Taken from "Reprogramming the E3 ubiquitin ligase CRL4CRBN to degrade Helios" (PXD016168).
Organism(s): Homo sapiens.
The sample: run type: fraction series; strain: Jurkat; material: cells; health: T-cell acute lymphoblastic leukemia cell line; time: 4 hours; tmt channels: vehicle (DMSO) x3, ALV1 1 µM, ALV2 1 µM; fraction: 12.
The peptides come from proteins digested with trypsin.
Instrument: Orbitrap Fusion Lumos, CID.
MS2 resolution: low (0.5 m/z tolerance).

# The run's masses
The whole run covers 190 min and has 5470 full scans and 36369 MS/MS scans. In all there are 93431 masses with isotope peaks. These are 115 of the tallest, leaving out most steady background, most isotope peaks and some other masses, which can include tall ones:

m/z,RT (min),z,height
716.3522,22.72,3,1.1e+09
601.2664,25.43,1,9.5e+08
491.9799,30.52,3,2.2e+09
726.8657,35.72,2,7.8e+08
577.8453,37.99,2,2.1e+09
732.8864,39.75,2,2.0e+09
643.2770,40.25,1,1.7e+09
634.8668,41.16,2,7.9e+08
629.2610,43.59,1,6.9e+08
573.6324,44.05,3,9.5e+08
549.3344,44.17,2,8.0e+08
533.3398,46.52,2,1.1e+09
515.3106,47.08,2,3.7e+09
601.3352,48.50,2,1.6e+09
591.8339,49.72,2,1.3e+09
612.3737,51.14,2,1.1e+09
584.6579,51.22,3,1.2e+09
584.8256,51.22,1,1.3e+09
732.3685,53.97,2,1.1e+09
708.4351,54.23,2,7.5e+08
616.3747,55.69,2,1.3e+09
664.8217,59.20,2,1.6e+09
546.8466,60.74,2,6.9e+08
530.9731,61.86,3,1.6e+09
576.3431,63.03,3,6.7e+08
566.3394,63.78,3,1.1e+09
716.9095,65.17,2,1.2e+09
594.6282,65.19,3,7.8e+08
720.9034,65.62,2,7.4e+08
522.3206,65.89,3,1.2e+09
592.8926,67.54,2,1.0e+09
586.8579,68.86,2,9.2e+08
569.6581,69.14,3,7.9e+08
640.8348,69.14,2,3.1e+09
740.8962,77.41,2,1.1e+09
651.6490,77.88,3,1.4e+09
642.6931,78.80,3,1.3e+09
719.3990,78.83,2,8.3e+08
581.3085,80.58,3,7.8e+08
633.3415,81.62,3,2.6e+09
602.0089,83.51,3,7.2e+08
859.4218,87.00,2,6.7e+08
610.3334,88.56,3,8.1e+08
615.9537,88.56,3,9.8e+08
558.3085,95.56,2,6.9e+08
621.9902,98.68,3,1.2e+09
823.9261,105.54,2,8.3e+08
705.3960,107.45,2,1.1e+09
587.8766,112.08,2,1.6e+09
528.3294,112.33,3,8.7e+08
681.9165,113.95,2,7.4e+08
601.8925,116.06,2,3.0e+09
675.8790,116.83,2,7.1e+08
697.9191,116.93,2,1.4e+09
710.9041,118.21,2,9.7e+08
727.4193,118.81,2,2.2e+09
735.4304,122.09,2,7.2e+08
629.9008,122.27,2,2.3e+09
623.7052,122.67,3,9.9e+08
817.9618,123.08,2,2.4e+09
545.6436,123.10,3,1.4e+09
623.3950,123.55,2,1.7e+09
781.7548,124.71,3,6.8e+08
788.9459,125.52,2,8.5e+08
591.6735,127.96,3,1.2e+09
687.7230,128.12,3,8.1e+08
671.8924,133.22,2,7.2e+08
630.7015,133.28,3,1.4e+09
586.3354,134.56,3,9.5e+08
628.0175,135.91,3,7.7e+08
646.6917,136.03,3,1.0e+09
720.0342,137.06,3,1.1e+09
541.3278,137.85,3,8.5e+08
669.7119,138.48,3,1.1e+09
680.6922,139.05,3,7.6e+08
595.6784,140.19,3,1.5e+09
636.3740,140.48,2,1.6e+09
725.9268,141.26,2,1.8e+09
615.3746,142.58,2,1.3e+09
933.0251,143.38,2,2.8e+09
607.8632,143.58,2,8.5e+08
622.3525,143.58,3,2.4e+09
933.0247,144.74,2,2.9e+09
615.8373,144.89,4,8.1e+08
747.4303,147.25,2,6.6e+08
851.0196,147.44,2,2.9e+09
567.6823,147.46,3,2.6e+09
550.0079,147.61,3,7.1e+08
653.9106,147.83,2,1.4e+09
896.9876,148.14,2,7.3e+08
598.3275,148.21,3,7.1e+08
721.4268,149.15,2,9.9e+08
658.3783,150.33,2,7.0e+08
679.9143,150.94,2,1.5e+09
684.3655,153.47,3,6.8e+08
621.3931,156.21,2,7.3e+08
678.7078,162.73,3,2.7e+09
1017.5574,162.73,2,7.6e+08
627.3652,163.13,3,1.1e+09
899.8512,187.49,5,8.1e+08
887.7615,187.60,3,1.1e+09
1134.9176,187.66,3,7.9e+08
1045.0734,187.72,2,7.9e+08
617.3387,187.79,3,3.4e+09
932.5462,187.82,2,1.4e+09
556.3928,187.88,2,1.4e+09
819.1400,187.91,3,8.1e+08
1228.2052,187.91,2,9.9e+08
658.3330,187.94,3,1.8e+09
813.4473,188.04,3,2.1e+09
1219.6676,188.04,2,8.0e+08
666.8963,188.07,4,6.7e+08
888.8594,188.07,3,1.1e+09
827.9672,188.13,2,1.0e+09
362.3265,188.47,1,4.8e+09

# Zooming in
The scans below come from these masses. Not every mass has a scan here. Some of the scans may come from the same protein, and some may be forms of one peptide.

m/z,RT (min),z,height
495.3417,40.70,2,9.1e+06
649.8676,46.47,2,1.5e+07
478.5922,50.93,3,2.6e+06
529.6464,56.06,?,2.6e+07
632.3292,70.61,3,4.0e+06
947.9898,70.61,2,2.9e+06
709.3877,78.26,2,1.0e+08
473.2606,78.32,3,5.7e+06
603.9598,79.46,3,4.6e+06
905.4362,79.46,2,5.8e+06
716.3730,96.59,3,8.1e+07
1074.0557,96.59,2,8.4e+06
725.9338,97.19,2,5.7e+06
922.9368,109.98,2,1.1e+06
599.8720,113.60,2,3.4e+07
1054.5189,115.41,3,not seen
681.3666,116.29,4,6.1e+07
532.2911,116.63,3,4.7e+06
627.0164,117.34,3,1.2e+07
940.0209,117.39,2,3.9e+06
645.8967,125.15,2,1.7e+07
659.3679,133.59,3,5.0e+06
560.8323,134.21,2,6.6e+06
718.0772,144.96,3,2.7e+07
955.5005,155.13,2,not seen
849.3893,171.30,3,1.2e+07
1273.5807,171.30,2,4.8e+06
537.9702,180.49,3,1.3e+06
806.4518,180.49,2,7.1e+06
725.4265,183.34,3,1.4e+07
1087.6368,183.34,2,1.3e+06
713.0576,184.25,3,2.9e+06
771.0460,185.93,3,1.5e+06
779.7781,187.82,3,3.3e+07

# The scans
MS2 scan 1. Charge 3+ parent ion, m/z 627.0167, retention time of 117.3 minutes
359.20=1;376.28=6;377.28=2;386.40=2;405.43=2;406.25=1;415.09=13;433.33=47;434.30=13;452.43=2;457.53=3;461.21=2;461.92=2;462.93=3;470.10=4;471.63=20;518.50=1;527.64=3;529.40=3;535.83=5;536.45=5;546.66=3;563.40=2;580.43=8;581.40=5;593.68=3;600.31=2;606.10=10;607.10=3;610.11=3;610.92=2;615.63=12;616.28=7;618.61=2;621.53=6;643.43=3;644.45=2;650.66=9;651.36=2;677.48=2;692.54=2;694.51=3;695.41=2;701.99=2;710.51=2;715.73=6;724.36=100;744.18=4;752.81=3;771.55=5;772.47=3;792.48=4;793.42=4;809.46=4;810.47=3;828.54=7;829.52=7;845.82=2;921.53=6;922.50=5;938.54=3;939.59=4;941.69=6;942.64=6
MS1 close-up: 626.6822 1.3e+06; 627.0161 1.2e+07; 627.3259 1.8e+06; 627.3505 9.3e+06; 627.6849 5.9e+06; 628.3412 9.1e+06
Peak identities: y1 = 376.28, y1 M+1 = 377.28, b6 2+ = 415.09, y2 = 433.33, y2 M+1 = 434.30, b7 2+ = 471.63, b3 = 529.40, y3 = 580.43, b4 = 643.43, b10 2+ = 650.66, y4 = 694.51, b11 2+ = 724.36, b5 = 771.55, b5 M+1 = 772.47, y5-NH3 = 792.48, y5 = 809.46, b6 = 828.54, y6 = 938.54, b7 = 941.69
Putative peptide: [TMT6plex]-VSLNQGIEDNFGK[TMT6plex]
Confidence in the match: 99%
Runners-up: none in contention

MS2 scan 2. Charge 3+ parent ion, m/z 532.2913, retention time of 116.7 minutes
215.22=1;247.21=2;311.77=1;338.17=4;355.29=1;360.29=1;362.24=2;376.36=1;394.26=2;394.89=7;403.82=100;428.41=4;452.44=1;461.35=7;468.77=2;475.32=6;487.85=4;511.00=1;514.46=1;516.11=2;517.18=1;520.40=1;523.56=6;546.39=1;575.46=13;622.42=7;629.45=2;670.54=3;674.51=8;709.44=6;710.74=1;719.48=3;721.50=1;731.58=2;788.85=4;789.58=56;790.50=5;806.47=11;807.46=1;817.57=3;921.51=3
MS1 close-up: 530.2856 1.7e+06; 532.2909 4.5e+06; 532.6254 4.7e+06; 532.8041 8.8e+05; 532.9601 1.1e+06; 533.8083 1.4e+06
Peak identities: y2 = 338.17, y6-H2O 2+ = 394.89, y6 2+ = 403.82, b2 = 428.41, y7 2+ = 461.35, y3 = 475.32, b3 = 575.46, y4 = 622.42, b4 = 674.51, y5 = 709.44, b5 = 789.58, b5 M+1 = 790.50, y6 = 806.47, y6 M+1 = 807.46, y7 = 921.51
Putative peptide: [TMT6plex]-VVFVDPSFHYR
Confidence in the match: 99%
Runners-up: none in contention

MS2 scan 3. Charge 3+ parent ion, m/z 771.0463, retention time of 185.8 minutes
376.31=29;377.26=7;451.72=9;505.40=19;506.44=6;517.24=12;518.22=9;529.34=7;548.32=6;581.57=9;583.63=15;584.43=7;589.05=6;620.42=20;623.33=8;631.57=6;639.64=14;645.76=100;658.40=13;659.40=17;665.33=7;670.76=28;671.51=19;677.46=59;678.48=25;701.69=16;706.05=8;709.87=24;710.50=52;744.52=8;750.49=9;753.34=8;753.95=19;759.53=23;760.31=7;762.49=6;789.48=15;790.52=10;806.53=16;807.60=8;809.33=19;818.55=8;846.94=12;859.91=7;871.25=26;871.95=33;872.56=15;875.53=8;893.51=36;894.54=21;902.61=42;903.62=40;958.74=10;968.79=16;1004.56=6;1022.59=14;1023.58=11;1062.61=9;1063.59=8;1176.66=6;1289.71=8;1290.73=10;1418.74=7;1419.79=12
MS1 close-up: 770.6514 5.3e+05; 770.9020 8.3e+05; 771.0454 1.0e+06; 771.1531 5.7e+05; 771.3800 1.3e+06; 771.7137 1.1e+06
Peak identities: y1 = 376.31, y1 M+1 = 377.26, y2 = 505.40, y2 M+1 = 506.44, b3 = 529.34, b8 2+ = 589.05, y3 = 620.42, b9 2+ = 645.76, b4 = 658.40, y4-H2O = 659.40, y4 = 677.46, y4 M+1 = 678.48, b10 2+ = 709.87, b11-H2O 2+ = 744.52, b5 = 789.48, y5 = 806.53, y5 M+1 = 807.60, y6-H2O = 875.53, y6 = 893.51, y6 M+1 = 894.54, b6 = 902.61, b15 2+ = 968.79, y7-H2O = 1004.56, y7 = 1022.59, y7 M+1 = 1023.58, b7 = 1062.61, b8 = 1176.66, b9 = 1289.71, b10 = 1418.74
Putative peptide: [TMT6plex]-DALEMIC[Carbamidomethyl]NLESEGDEK[TMT6plex]
Confidence in the match: 99%
Runners-up: none in contention

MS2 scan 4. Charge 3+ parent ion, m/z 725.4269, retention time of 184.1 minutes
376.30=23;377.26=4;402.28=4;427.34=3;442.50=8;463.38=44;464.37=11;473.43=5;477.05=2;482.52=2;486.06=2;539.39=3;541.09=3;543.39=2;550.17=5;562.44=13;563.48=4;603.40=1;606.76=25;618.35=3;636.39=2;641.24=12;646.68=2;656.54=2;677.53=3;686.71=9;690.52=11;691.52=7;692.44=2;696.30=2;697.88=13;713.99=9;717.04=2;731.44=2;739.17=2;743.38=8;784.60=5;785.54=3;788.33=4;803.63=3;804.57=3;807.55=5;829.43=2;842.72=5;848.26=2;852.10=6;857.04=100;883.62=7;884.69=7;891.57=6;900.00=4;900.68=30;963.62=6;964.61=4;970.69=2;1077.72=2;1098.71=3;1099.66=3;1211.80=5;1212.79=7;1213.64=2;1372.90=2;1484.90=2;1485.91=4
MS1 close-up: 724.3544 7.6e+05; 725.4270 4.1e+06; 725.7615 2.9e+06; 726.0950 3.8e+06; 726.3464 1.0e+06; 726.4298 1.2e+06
Peak identities: y1 = 376.30, y1 M+1 = 377.26, y5 2+ = 402.28, b6 2+ = 442.50, y2 = 463.38, y2 M+1 = 464.37, y6 2+ = 482.52, b7 2+ = 486.06, b3 = 543.39, y3 = 562.44, y3 M+1 = 563.48, b9 2+ = 606.76, b4 = 656.54, b10-H2O 2+ = 677.53, b10 2+ = 686.71, y4 = 690.52, b5 = 784.60, y5 = 803.63, y13 2+ = 852.10, b6 = 883.62, y6 = 963.62, y6 M+1 = 964.61, b7 = 970.69, b8 = 1098.71, b8 M+1 = 1099.66, b9 = 1211.80, b11 = 1484.90
Putative peptide: [TMT6plex]-ELALQVSQIC[Carbamidomethyl]IQVSK[TMT6plex]
Confidence in the match: 99%
Runners-up: none in contention

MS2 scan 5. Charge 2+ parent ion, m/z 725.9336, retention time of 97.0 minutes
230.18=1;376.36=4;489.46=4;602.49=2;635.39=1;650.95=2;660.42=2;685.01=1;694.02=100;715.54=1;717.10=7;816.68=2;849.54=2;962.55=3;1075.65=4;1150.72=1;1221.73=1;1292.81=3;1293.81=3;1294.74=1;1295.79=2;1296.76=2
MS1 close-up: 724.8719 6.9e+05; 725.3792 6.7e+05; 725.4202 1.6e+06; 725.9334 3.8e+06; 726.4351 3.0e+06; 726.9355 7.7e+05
Peak identities: y1 = 376.36, y2 = 489.46, y3 = 602.49, b3 = 635.39, parent-H2O 2+ = 717.10, y5 = 816.68, b5 = 849.54, b6 = 962.55, b7 = 1075.65
Putative peptide: [TMT6plex]-EM[Oxidation]ETLILK[TMT6plex]
Confidence in the match: 90%
Runners-up: none in contention

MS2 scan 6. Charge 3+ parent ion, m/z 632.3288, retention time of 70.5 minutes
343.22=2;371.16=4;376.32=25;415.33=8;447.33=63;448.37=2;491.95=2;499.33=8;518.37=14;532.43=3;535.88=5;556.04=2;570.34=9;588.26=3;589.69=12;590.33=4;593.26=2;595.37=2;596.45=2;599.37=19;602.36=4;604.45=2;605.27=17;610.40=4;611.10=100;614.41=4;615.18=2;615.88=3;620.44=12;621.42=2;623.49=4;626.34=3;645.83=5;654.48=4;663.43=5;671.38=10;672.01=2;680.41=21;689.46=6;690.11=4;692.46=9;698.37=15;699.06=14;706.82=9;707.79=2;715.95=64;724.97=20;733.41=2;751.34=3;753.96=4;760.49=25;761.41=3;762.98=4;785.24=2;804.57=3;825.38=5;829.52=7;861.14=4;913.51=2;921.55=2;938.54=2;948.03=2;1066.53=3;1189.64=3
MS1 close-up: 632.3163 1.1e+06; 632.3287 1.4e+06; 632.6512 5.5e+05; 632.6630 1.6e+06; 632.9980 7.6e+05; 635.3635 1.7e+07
Peak identities: a4 = 343.22, b4 = 371.16, y1 = 376.32, y2 = 447.33, b5 = 499.33, y3 = 518.37, y8 2+ = 556.04, b6 = 570.34, y9 2+ or a7 = 599.37, y4 = 605.27, b7-NH3 = 610.40, b13 2+ = 645.83, y11 2+ = 663.43, b8-H2O or b14-H2O 2+ = 680.41, b8 = 698.37, y12 2+ = 699.06, b15-H2O 2+ = 715.95, b15 2+ = 724.97, b16 2+ = 760.49, y13 2+ = 762.98, b10 = 913.51, b12 = 1189.64
Putative peptide: ADALQAGASQFETSAAK[TMT6plex]
Confidence in the match: 99%
Runners-up: none in contention

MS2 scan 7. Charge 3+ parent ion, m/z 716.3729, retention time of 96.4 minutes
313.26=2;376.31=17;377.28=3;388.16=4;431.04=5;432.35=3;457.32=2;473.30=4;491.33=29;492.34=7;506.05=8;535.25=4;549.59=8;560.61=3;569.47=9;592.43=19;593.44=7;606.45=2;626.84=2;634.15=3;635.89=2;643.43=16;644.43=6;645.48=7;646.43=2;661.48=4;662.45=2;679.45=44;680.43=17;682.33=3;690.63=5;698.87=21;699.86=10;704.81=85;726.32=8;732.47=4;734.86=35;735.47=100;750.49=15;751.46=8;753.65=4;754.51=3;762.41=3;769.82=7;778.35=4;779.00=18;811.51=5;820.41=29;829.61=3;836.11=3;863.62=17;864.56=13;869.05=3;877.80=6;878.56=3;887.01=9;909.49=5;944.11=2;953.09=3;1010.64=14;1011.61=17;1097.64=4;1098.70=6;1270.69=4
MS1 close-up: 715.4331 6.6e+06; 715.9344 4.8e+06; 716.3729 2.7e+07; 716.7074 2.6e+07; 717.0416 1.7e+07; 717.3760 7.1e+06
Peak identities: y1 = 376.31, y1 M+1 = 377.28, b2 = 457.32, y2 = 491.33, y2 M+1 = 492.34, b8 2+ = 549.59, y9 2+ = 569.47, y3 = 592.43, y3 M+1 = 593.44, b4 = 645.48, b4 M+1 = 646.43, y4-H2O = 661.48, y4 = 679.45, y4 M+1 = 680.43, y5-H2O = 732.47, b12 2+ = 734.86, y5 = 750.49, y5 M+1 = 751.46, b6 = 863.62, b7 = 1010.64, b8 = 1097.64
Putative peptide: [TMT6plex]-VQSTAFFSGDQASTDK[TMT6plex]
Confidence in the match: 99%
Runners-up: none in contention

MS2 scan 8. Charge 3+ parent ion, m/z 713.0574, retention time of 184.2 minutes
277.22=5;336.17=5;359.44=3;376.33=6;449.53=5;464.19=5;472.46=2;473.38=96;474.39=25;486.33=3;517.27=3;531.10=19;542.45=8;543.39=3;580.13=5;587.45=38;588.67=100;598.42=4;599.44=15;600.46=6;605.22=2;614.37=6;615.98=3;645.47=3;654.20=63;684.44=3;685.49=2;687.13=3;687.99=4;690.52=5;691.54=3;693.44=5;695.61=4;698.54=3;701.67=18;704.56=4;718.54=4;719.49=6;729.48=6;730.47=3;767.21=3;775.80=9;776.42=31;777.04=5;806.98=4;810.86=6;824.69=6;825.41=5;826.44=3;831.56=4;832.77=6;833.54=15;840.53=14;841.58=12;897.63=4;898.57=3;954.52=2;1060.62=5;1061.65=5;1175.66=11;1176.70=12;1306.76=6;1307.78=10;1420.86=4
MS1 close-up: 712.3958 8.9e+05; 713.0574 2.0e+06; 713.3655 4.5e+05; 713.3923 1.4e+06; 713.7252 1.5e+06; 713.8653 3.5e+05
Peak identities: y1 = 376.33, y2 = 473.38, y2 M+1 = 474.39, b2 = 486.33, b7 2+ = 531.10, y3 = 587.45, b8 2+ = 588.67, b3 = 599.44, b3 M+1 = 600.46, b9 2+ = 654.20, b10-H2O 2+ = 701.67, y4 = 718.54, b11 2+ = 775.80, y5 = 831.56, b5 = 840.53, b6 = 897.63, b6 M+1 = 898.57, b7 = 1060.62, b8 = 1175.66, b9 = 1306.76
Putative peptide: [TMT6plex]-QQLLQGYDMLMNPK[TMT6plex]
Confidence in the match: 99%
Runners-up: none in contention

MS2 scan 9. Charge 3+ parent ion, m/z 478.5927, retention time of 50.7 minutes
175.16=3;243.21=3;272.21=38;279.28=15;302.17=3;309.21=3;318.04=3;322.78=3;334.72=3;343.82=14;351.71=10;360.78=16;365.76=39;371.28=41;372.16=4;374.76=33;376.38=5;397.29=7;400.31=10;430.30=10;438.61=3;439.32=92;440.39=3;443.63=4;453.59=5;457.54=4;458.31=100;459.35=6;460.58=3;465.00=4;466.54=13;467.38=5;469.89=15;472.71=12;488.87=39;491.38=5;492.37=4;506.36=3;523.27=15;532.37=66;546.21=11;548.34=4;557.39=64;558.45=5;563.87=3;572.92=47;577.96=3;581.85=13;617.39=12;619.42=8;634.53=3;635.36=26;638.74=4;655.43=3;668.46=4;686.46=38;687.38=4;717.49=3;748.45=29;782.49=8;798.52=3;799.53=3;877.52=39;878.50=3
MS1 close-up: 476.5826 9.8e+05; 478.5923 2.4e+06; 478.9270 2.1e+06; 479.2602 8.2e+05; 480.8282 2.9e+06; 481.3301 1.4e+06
Peak identities: y1 = 175.16, y2 = 272.21, y5 2+ = 279.28, y6 2+ = 343.82, b6-H2O 2+ = 365.76, y3 = 371.28, y3 M+1 = 372.16, b6 2+ = 374.76, y7 2+ = 400.31, b7-H2O 2+ = 430.30, b7 2+ = 439.32, y4 = 458.31, y4 M+1 = 459.35, b8 2+ = 488.87, b3 = 491.38, b9-H2O 2+ = 523.27, b9 2+ = 532.37, b4 = 548.34, y5 = 557.39, y5 M+1 = 558.45, b10-H2O 2+ = 572.92, b10 2+ = 581.85, b5-H2O = 617.39, b5 = 635.36, y6-H2O = 668.46, y6 = 686.46, y6 M+1 = 687.38, b6 = 748.45, y7-NH3 = 782.49, y7 = 799.53, b7 = 877.52, b7 M+1 = 878.50
Putative peptide: [TMT6plex]-M[Oxidation]GGGSIEVSVPR
Confidence in the match: 99%
Runners-up: none in contention

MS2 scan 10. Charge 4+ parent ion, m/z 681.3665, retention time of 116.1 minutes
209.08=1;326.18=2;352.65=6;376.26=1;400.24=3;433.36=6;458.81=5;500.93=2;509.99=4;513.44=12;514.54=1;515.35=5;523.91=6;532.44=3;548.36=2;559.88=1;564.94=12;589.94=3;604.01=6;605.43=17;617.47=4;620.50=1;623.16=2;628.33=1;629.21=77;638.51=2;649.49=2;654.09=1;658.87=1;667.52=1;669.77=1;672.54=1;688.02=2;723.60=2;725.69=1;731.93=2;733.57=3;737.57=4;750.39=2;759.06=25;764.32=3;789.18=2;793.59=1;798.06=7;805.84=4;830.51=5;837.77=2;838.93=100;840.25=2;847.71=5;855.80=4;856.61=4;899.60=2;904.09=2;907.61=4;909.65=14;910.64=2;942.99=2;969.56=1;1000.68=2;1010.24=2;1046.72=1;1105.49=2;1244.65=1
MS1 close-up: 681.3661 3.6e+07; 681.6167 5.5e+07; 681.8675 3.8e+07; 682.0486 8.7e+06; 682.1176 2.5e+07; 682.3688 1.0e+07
Peak identities: b2 = 400.24, y2 = 433.36, y6 2+ = 458.81, b3 = 513.44, b3 M+1 = 514.54, y7 2+ = 515.35, b8 2+ = 523.91, y8 2+ = 564.94, b9 2+ = 604.01, y13 3+ = 605.43, y14 3+ = 629.21, b11 2+ = 733.57, y17 3+ = 737.57, y11 2+ = 759.06, b12 2+ = 798.06, y12 2+ = 838.93, b13 2+ = 847.71, b14 2+ = 904.09, y13 2+ = 907.61, b7 = 909.65, b7 M+1 = 910.64, b16 2+ = 1010.24
Putative peptide: [TMT6plex]-GIIPLDAHC[Carbamidomethyl]C[Carbamidomethyl]VEVLPDRDGK[TMT6plex]
Confidence in the match: 99%
Runners-up: none in contention

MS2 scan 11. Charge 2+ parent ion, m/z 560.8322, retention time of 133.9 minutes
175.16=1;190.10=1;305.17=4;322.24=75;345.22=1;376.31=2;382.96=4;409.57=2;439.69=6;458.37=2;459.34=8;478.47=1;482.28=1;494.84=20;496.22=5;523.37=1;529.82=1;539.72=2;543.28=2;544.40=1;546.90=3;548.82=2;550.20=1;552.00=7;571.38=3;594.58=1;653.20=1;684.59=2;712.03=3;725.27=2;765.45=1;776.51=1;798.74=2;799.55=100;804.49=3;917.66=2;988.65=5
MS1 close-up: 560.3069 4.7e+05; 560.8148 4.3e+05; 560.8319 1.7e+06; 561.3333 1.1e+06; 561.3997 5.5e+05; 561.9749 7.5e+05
Peak identities: y1 = 175.16, y2-NH3 = 305.17, y2 = 322.24, parent-H2O 2+ = 552.00, b3 = 571.38, b4 = 684.59, b5 = 799.55
Putative peptide: [TMT6plex]-DLIIDFR
Confidence in the match: 98%
Runners-up: none in contention

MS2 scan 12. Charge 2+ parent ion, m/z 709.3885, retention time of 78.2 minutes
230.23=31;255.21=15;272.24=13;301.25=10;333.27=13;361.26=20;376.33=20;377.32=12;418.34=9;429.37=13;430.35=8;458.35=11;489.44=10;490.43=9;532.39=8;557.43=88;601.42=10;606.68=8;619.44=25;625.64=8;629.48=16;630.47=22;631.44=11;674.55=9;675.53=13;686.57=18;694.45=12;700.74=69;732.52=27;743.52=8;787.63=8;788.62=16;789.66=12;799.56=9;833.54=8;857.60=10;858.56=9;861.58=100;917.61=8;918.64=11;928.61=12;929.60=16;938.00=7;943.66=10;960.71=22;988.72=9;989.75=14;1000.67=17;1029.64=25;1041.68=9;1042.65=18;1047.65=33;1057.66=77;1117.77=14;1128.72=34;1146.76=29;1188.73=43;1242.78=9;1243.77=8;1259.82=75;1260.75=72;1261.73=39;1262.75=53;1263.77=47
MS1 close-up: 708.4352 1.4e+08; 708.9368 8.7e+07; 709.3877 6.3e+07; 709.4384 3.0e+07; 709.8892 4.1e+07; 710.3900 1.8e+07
Compared with scan 9, this peptide measures about 15.99 Da lighter. Shared peaks include scan 9's y2, y4, y5, y6 and y7. Moved by the same mass: scan 9's b4 to 532.39, b5 to 619.44, b6 to 732.52, b7 to 861.58.
Peak identities: y2 = 272.24, a1 = 333.27, b1 = 361.26, b2 = 418.34, y4 = 458.35, b4 = 532.39, y5 = 557.43, b5-H2O = 601.42, b5 = 619.44, y6 = 686.57, parent-H2O 2+ = 700.74, b6 = 732.52, y7 = 799.56, a7 = 833.54, b7 = 861.58, y9 = 943.66, b8 = 960.71, y10 = 1000.67, b9-H2O = 1029.64, b9 = 1047.65, y11 = 1057.66, b10-H2O = 1128.72, b10 = 1146.76
Putative peptide: [TMT6plex]-MGGGSIEVSVPR
Confidence in the match: 99%
Runners-up: none in contention

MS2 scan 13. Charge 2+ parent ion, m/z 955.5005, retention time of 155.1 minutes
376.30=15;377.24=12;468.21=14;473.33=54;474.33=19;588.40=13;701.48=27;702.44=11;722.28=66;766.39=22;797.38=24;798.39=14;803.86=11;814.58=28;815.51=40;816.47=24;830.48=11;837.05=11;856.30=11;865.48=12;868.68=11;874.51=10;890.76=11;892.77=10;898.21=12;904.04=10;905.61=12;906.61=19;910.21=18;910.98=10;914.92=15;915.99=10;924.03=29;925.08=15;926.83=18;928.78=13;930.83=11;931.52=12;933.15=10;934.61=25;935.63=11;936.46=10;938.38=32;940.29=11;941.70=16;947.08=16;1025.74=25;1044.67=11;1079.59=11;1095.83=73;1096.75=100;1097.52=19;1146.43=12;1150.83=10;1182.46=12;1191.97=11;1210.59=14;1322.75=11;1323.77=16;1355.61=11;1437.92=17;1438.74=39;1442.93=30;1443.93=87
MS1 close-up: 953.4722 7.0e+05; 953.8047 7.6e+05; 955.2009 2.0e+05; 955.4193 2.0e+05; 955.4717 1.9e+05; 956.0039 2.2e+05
Peak identities: y1 = 376.30, b4 = 468.21, y2 = 473.33, y2 M+1 = 474.33, y3 = 588.40, y4 = 701.48, y4 M+1 = 702.44, y11 2+ = 722.28, b7-H2O = 797.38, b7-H2O M+1 = 798.39, y5 = 814.58, b7 = 815.51, b7 M+1 = 816.47, y8 = 1095.83, b10 = 1096.75, b12 = 1322.75, b13 = 1437.92, y11 = 1442.93
Putative peptide: C[Carbamidomethyl]SGYPSYPALIIDPK[TMT6plex]
Confidence in the match: 99%
Runners-up: none in contention

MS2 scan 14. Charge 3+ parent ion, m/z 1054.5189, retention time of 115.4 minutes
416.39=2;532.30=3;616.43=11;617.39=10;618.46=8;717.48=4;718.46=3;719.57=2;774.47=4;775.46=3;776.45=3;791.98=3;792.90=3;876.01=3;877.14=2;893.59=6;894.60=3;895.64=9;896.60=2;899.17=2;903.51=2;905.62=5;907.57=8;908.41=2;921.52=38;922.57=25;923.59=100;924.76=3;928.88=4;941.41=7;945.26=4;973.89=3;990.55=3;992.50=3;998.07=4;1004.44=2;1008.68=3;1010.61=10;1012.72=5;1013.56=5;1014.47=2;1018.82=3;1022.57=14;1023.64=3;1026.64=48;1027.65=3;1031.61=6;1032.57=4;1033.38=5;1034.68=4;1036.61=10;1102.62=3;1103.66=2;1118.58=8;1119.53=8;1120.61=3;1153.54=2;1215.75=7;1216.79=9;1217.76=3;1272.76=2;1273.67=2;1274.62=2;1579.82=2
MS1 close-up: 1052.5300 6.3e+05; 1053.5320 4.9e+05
Peak identities: a2 = 416.39, y4 = 532.30, b14 2+ = 791.98, y17 2+ = 895.64, b9 = 1102.62, b9 M+1 = 1103.66, y10 = 1118.58, b10 = 1215.75, b11 = 1272.76, b11 M+1 = 1273.67
Putative peptide: [TMT6plex]-TLNAEGTDALGPNVDGTSVSPGDTEPM[Oxidation]IR selected as M+2
Confidence in the match: 90%
Runners-up: none in contention

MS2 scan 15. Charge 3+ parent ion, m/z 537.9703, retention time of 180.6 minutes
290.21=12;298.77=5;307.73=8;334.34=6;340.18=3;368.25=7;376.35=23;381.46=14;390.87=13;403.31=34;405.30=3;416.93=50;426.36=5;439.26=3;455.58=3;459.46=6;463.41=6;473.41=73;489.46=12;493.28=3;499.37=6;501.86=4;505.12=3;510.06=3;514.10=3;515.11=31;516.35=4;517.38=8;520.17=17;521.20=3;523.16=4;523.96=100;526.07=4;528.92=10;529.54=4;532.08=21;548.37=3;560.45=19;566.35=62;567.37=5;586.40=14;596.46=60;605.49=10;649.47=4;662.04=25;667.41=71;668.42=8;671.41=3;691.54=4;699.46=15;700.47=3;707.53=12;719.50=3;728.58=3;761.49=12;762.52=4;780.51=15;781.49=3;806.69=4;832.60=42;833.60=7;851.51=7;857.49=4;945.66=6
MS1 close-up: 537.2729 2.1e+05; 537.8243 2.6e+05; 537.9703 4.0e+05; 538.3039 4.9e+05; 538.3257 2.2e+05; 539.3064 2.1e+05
Peak identities: y2 = 290.21, b4 2+ = 307.73, b5 2+ = 381.46, y6 2+ = 390.87, y3 = 403.31, b6 2+ = 416.93, y7 2+ = 426.36, b7 2+ = 473.41, a3 = 489.46, b3-H2O = 499.37, b8-H2O 2+ = 515.11, b3 = 517.38, b8 2+ = 523.96, parent-H2O 3+ = 532.08, y4 = 566.35, y4 M+1 = 567.37, a4 = 586.40, b4-H2O or b9-H2O 2+ = 596.46, b9 2+ = 605.49, b10 2+ = 662.04, y5 = 667.41, y5 M+1 = 668.42, b11 2+ = 719.50, b5 = 761.49, y6 = 780.51, y6 M+1 = 781.49, b6 = 832.60, b6 M+1 = 833.60, y7 = 851.51, b7 = 945.66
Putative peptide: [TMT6plex]-SLSPFAITYLDR
Confidence in the match: 99%
Runners-up: none in contention

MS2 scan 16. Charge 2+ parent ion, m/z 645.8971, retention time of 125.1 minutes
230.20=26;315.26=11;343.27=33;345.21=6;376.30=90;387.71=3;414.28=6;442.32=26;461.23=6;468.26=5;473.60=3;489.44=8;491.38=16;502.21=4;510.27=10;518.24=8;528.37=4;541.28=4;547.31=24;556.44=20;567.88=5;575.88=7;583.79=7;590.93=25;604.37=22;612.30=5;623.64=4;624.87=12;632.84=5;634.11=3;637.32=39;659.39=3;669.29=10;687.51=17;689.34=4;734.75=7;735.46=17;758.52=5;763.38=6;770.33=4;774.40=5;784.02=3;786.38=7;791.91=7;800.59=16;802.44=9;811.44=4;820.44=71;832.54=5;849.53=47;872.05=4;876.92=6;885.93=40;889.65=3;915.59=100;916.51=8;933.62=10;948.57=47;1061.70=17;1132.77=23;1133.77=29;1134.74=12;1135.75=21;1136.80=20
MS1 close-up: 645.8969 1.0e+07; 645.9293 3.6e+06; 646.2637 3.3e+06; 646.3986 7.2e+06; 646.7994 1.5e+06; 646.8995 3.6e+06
Peak identities: a1 = 315.26, b1 = 343.27, y1 = 376.30, a2 = 414.28, b2 = 442.32, y2 = 491.38, a3 = 528.37, b3 = 556.44, y3 = 604.37, parent-H2O 2+ = 637.32, b4 = 687.51, y4 = 735.46, b5 = 800.59, y5-NH3 = 832.54, y5 = 849.53, b6 = 915.59, b6 M+1 = 916.51, y6 = 948.57
Putative peptide: [TMT6plex]-LVNMLDK[TMT6plex]
Confidence in the match: 50%
Runners-up: [TMT6plex]-IVNMLDK[TMT6plex] (prob. 50%)
These differ only by I and L, which have the same mass.

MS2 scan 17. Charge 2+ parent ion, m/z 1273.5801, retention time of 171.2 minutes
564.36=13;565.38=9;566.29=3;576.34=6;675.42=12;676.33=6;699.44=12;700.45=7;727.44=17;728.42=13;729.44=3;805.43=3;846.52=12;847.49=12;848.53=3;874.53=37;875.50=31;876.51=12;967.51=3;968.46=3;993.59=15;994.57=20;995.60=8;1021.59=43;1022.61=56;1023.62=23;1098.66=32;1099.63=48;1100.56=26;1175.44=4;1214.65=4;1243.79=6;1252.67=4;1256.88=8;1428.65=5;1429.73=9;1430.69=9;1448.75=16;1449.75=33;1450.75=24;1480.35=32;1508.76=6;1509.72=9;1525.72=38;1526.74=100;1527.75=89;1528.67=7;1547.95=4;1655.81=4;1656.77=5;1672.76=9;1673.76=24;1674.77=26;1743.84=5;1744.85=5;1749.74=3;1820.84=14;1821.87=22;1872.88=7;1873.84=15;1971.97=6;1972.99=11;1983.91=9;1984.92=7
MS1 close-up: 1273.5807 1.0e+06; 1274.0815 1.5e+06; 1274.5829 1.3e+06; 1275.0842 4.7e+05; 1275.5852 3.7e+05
Peak identities: b3 = 564.36, y6 = 576.34, y7 = 675.42, y7 M+1 = 676.33, a4 = 699.44, b4 = 727.44, a5 = 846.52, b5 = 874.53, y9 = 967.51, a6 = 993.59, b6 = 1021.59, y10 = 1098.66, y12-H2O = 1252.67, y14 = 1428.65, b11 = 1448.75, y15-NH3 = 1508.76, y15 = 1525.72, y16-NH3 = 1655.81, y16-NH3 M+1 = 1656.77, y16 = 1672.76
Putative peptide: [TMT6plex]-YGNYFFPGTGDMYEVGAESGR
Confidence in the match: 99%
Runners-up: none in contention

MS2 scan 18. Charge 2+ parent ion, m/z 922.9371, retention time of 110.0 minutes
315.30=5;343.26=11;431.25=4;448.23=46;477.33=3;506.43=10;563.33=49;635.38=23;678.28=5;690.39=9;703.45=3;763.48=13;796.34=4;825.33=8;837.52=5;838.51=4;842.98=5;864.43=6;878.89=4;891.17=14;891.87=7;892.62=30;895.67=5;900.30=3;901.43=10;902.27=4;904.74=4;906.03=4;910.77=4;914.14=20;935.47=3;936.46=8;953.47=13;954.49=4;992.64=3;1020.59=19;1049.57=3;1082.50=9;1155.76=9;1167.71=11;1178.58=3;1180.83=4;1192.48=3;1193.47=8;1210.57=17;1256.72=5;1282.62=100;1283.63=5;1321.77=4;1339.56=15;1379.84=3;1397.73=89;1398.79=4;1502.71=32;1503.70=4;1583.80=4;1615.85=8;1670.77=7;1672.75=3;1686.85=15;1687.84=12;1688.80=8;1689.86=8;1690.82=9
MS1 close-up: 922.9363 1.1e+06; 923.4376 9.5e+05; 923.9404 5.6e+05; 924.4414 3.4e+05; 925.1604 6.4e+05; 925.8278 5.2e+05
Peak identities: a1 = 315.30, b1 = 343.26, y3-NH3 = 431.25, y3 = 448.23, y7 2+ = 477.33, b2 = 506.43, y4 = 563.33, b3 = 635.38, y5 = 678.28, b4 = 763.48, y6 = 825.33, a5 = 864.43, b5 = 892.62, parent-H2O 2+ = 914.14, y7-H2O = 935.47, y7-NH3 = 936.46, y7 = 953.47, y7 M+1 = 954.49, a6 = 992.64, b6 = 1020.59, y8 = 1082.50, b7 = 1167.71, y9-H2O = 1192.48, y9-NH3 = 1193.47, y9 = 1210.57, b8 = 1282.62, b8 M+1 = 1283.63, y10 = 1339.56, b9 = 1397.73, b9 M+1 = 1398.79, y11 = 1502.71, y11 M+1 = 1503.70, b10 = 1583.80, b11 = 1670.77
Putative peptide: [TMT6plex]-LYEQEQFDDWSR
Confidence in the match: 99%
Runners-up: none in contention

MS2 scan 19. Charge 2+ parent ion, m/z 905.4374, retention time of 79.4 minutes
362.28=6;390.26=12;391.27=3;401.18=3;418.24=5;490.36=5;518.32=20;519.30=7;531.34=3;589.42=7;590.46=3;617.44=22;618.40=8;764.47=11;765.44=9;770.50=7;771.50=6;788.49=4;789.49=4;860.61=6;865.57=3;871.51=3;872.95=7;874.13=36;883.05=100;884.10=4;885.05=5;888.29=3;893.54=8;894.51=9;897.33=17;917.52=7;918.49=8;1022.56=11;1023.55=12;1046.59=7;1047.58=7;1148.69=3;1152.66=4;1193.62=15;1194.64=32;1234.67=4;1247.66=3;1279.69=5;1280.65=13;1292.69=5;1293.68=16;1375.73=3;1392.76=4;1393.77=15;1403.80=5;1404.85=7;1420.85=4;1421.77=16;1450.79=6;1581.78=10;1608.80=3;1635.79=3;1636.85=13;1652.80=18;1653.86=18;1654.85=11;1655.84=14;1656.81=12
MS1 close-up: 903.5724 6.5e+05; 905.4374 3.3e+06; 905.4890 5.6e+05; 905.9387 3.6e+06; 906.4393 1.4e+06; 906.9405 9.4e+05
Peak identities: a1 = 362.28, b1 = 390.26, b1 M+1 = 391.27, y4-NH3 = 401.18, y4 = 418.24, a2 = 490.36, b2 = 518.32, b2 M+1 = 519.30, y5 = 531.34, a3 = 589.42, b3 = 617.44, b3 M+1 = 618.40, b4 = 764.47, y7-H2O = 770.50, y7 = 788.49, a5 = 865.57, b5 = 893.54, parent-NH3 2+ = 897.33, y8 = 917.52, b6 = 1022.56, y9 = 1046.59, y10 = 1193.62, b8 = 1279.69, y11 = 1292.69, b9-NH3 = 1375.73, b9 = 1392.76, y12-NH3 = 1403.80, y12 = 1420.85, a10 = 1421.77, b12 = 1635.79
Putative peptide: [TMT6plex]-C[Carbamidomethyl]QVFEET[Formyl]QIGGER
Confidence in the match: 90%
Runners-up: none in contention

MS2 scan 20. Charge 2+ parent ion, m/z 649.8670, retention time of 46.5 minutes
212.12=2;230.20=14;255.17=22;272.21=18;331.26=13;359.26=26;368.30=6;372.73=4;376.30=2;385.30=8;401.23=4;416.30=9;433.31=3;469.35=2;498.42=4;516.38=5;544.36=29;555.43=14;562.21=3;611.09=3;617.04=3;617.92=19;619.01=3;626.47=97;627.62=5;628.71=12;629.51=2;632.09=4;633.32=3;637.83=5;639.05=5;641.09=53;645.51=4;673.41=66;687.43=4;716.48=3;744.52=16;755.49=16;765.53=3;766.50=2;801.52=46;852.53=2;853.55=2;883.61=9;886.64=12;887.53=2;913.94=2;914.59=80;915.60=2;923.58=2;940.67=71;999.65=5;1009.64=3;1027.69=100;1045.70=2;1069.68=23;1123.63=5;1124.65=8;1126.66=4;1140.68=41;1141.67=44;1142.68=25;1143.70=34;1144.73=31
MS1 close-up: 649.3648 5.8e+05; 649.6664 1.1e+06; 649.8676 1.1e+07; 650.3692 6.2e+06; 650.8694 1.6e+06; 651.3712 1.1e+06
Peak identities: y2-NH3 = 255.17, y2 = 272.21, a1 = 331.26, b1 = 359.26, y3-NH3 = 368.30, y3 = 385.30, b2 = 416.30, y4 = 498.42, a3 = 516.38, b3 = 544.36, y5 = 555.43, y6 = 626.47, y6 M+1 = 627.62, parent-H2O 2+ = 641.09, a4 = 645.51, b4 = 673.41, a5 = 716.48, b5 = 744.52, y7 = 755.49, b6 = 801.52, y8 = 883.61, b7 = 914.59, b7 M+1 = 915.60, y9-NH3 = 923.58, y9 = 940.67, a8 = 999.65, b8-H2O = 1009.64, b8 = 1027.69, b9 = 1124.65
Putative peptide: [TMT6plex]-EGQEAGLLPR
Confidence in the match: 99%
Runners-up: none in contention

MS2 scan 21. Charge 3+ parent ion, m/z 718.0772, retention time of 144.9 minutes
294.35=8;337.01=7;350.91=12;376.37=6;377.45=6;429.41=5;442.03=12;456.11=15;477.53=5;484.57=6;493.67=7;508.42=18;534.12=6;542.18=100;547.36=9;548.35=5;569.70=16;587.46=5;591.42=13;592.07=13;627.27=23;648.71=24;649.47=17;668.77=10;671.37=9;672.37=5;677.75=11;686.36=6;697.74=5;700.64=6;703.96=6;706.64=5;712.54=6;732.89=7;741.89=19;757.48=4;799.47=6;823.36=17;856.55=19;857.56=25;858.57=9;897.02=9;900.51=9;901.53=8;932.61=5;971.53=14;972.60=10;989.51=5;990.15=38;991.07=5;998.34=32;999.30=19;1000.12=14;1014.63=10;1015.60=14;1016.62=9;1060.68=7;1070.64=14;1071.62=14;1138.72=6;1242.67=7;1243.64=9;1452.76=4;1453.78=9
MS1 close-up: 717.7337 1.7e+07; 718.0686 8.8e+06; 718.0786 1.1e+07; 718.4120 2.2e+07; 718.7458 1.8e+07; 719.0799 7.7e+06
Peak identities: b1 2+ = 294.35, b2 2+ = 350.91, y7-H2O 2+ = 442.03, b4 2+ = 456.11, b5 2+ = 484.57, y4 = 508.42, b6 2+ = 542.18, b1 = 587.46, b7 2+ = 591.42, b8 2+ = 627.27, b9-H2O 2+ = 668.77, y5 = 671.37, y5 M+1 = 672.37, b9 2+ = 677.75, b2 = 700.64, b10 2+ = 741.89, y6 = 799.47, b11 2+ = 823.36, b12 2+ = 897.02, y7 = 900.51, y8 = 971.53, y8 M+1 = 972.60, b14 2+ = 989.51, y9 = 1070.64, y11 = 1242.67, y13 = 1452.76
Putative peptide: [TMT6plex]-K[TMT6plex]LPIGDVATQYFADR
Confidence in the match: 99%
Runners-up: none in contention

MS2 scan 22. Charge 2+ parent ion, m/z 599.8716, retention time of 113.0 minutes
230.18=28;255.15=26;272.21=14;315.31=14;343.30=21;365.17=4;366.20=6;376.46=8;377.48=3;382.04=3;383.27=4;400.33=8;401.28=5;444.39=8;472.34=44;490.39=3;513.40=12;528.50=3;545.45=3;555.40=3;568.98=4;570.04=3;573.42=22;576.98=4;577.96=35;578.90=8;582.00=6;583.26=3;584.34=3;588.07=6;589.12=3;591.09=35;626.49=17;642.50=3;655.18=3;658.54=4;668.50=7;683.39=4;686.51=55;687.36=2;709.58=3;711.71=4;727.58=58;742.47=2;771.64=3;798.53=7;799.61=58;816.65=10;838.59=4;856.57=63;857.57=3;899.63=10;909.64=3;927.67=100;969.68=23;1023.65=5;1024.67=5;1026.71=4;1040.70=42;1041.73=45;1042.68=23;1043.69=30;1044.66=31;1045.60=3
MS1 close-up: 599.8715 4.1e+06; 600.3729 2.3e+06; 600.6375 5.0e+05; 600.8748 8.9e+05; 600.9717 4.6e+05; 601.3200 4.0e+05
Peak identities: y2-NH3 = 255.15, y2 = 272.21, a1 = 315.31, b1 = 343.30, y3-NH3 = 383.27, y3 = 400.33, a2 = 444.39, b2 = 472.34, y4 = 513.40, a3 = 545.45, b3-H2O = 555.40, b3 = 573.42, parent-H2O 2+ = 591.09, y5 = 626.49, a4 = 658.54, b4-H2O = 668.50, b4 = 686.51, b4 M+1 = 687.36, y6-H2O = 709.58, y6 = 727.58, a5 = 771.64, b5 = 799.61, y7-H2O = 838.59, y7 = 856.57, y7 M+1 = 857.57, a6 = 899.63, b6-H2O = 909.64, b6 = 927.67, b7 = 1024.67
Putative peptide: [TMT6plex]-LETLLQPR
Confidence in the match: 99%
Runners-up: none in contention

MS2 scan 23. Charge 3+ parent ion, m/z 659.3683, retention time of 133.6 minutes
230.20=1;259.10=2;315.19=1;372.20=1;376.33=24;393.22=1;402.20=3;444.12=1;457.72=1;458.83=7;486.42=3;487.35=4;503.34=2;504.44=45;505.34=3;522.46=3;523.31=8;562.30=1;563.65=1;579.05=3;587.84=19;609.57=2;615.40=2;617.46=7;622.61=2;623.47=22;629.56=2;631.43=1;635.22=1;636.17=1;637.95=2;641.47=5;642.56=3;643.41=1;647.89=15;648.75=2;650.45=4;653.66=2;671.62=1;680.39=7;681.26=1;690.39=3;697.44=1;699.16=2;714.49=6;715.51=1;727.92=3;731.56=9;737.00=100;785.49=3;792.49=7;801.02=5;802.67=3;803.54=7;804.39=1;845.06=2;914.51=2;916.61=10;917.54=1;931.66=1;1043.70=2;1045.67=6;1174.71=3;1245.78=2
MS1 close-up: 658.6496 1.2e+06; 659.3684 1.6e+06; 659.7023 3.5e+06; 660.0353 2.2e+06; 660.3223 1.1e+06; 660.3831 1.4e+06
Peak identities: y1 = 376.33, b6 2+ = 458.83, y2-H2O = 486.42, y2-NH3 = 487.35, y2 = 504.44, y2 M+1 = 505.34, b7 2+ = 523.31, y3 = 617.46, b9 2+ = 623.47, b10 2+ = 680.39, b4 = 690.39, y10-H2O 2+ = 699.16, y4-NH3 = 714.49, y4-NH3 M+1 = 715.51, y4 = 731.56, b11 2+ = 737.00, b12 2+ = 801.02, y5 = 802.67, b5 = 803.54, b5 M+1 = 804.39, b6 = 916.61, b6 M+1 = 917.54, y6 = 931.66, b7 = 1045.67, b8 = 1174.71, b9 = 1245.78
Putative peptide: [TMT6plex]-NSMQLLEEANLQK[TMT6plex]
Confidence in the match: 99%
Runners-up: none in contention

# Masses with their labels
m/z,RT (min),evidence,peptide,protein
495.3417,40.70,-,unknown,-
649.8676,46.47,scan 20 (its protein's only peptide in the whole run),[TMT6plex]-EGQEAGLLPR,POLM (rests on one peptide)
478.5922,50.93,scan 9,[TMT6plex]-M[Oxidation]GGGSIEVSVPR,FUBP3
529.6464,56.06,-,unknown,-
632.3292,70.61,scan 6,ADALQAGASQFETSAAK[TMT6plex],VAMP2 (or a close relative)
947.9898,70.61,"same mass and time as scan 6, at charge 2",ADALQAGASQFETSAAK[TMT6plex],VAMP2 (or a close relative)
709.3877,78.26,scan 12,[TMT6plex]-MGGGSIEVSVPR,FUBP3
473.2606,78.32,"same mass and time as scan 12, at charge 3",[TMT6plex]-MGGGSIEVSVPR,FUBP3
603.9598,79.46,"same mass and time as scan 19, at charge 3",[TMT6plex]-C[Carbamidomethyl]QVFEET[Formyl]QIGGER,CCT7
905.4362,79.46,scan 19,[TMT6plex]-C[Carbamidomethyl]QVFEET[Formyl]QIGGER,CCT7
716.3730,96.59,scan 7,[TMT6plex]-VQSTAFFSGDQASTDK[TMT6plex],RNASEH2B
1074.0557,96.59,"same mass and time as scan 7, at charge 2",[TMT6plex]-VQSTAFFSGDQASTDK[TMT6plex],RNASEH2B
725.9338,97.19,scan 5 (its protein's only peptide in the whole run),[TMT6plex]-EM[Oxidation]ETLILK[TMT6plex],CCNB2 (rests on one peptide)
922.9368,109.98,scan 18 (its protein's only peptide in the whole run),[TMT6plex]-LYEQEQFDDWSR,DYNC2H1 (rests on one peptide)
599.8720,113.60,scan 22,[TMT6plex]-LETLLQPR,BRD1
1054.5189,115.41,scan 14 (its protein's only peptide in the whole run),[TMT6plex]-TLNAEGTDALGPNVDGTSVSPGDTEPM[Oxidation]IR selected as M+2,SPECC1 (rests on one peptide)
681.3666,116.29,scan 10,[TMT6plex]-GIIPLDAHC[Carbamidomethyl]C[Carbamidomethyl]VEVLPDRDGK[TMT6plex],DEF6
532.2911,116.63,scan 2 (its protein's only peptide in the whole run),[TMT6plex]-VVFVDPSFHYR,ZSWIM3 (rests on one peptide)
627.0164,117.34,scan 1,[TMT6plex]-VSLNQGIEDNFGK[TMT6plex],ZNF292
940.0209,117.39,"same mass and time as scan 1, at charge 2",[TMT6plex]-VSLNQGIEDNFGK[TMT6plex],ZNF292
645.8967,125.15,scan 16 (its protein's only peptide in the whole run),[TMT6plex]-LVNMLDK[TMT6plex] (I or L uncertain),EPHA4 (or a close relative) (rests on one peptide)
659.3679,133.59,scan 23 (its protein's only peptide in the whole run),[TMT6plex]-NSMQLLEEANLQK[TMT6plex],SCLT1 (rests on one peptide)
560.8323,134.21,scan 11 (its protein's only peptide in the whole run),[TMT6plex]-DLIIDFR,DNA2 (rests on one peptide)
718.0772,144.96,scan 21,[TMT6plex]-K[TMT6plex]LPIGDVATQYFADR,CCT7
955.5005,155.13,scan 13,C[Carbamidomethyl]SGYPSYPALIIDPK[TMT6plex],BRD1
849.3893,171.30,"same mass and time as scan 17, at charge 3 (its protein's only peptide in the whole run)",[TMT6plex]-YGNYFFPGTGDMYEVGAESGR,HDAC3 (rests on one peptide)
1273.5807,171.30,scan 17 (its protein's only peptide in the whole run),[TMT6plex]-YGNYFFPGTGDMYEVGAESGR,HDAC3 (rests on one peptide)
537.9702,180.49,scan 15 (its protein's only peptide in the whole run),[TMT6plex]-SLSPFAITYLDR,TMEM214 (rests on one peptide)
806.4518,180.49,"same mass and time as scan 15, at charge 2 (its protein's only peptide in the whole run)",[TMT6plex]-SLSPFAITYLDR,TMEM214 (rests on one peptide)
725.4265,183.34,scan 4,[TMT6plex]-ELALQVSQIC[Carbamidomethyl]IQVSK[TMT6plex],DDX6
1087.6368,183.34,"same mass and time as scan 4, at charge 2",[TMT6plex]-ELALQVSQIC[Carbamidomethyl]IQVSK[TMT6plex],DDX6
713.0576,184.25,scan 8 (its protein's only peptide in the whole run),[TMT6plex]-QQLLQGYDMLMNPK[TMT6plex],NDUFAF7 (rests on one peptide)
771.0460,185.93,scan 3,[TMT6plex]-DALEMIC[Carbamidomethyl]NLESEGDEK[TMT6plex],ZNF292
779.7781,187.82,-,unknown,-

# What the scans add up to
- Scans 1 and 3: 2 peptides of Zinc finger protein 292 (ZNF292, O60281). These scans cover residues 255-270 and 941-953 of its 2723 residues.
- Scans 13 and 22: 2 peptides of Bromodomain-containing protein 1 (BRD1, O95696). These scans cover residues 791-798 and 937-951 of its 1058 residues.
- Scans 19 and 21: 2 peptides of T-complex protein 1 subunit eta (CCT7, Q99832). These scans cover residues 292-306 and 345-357 of its 543 residues.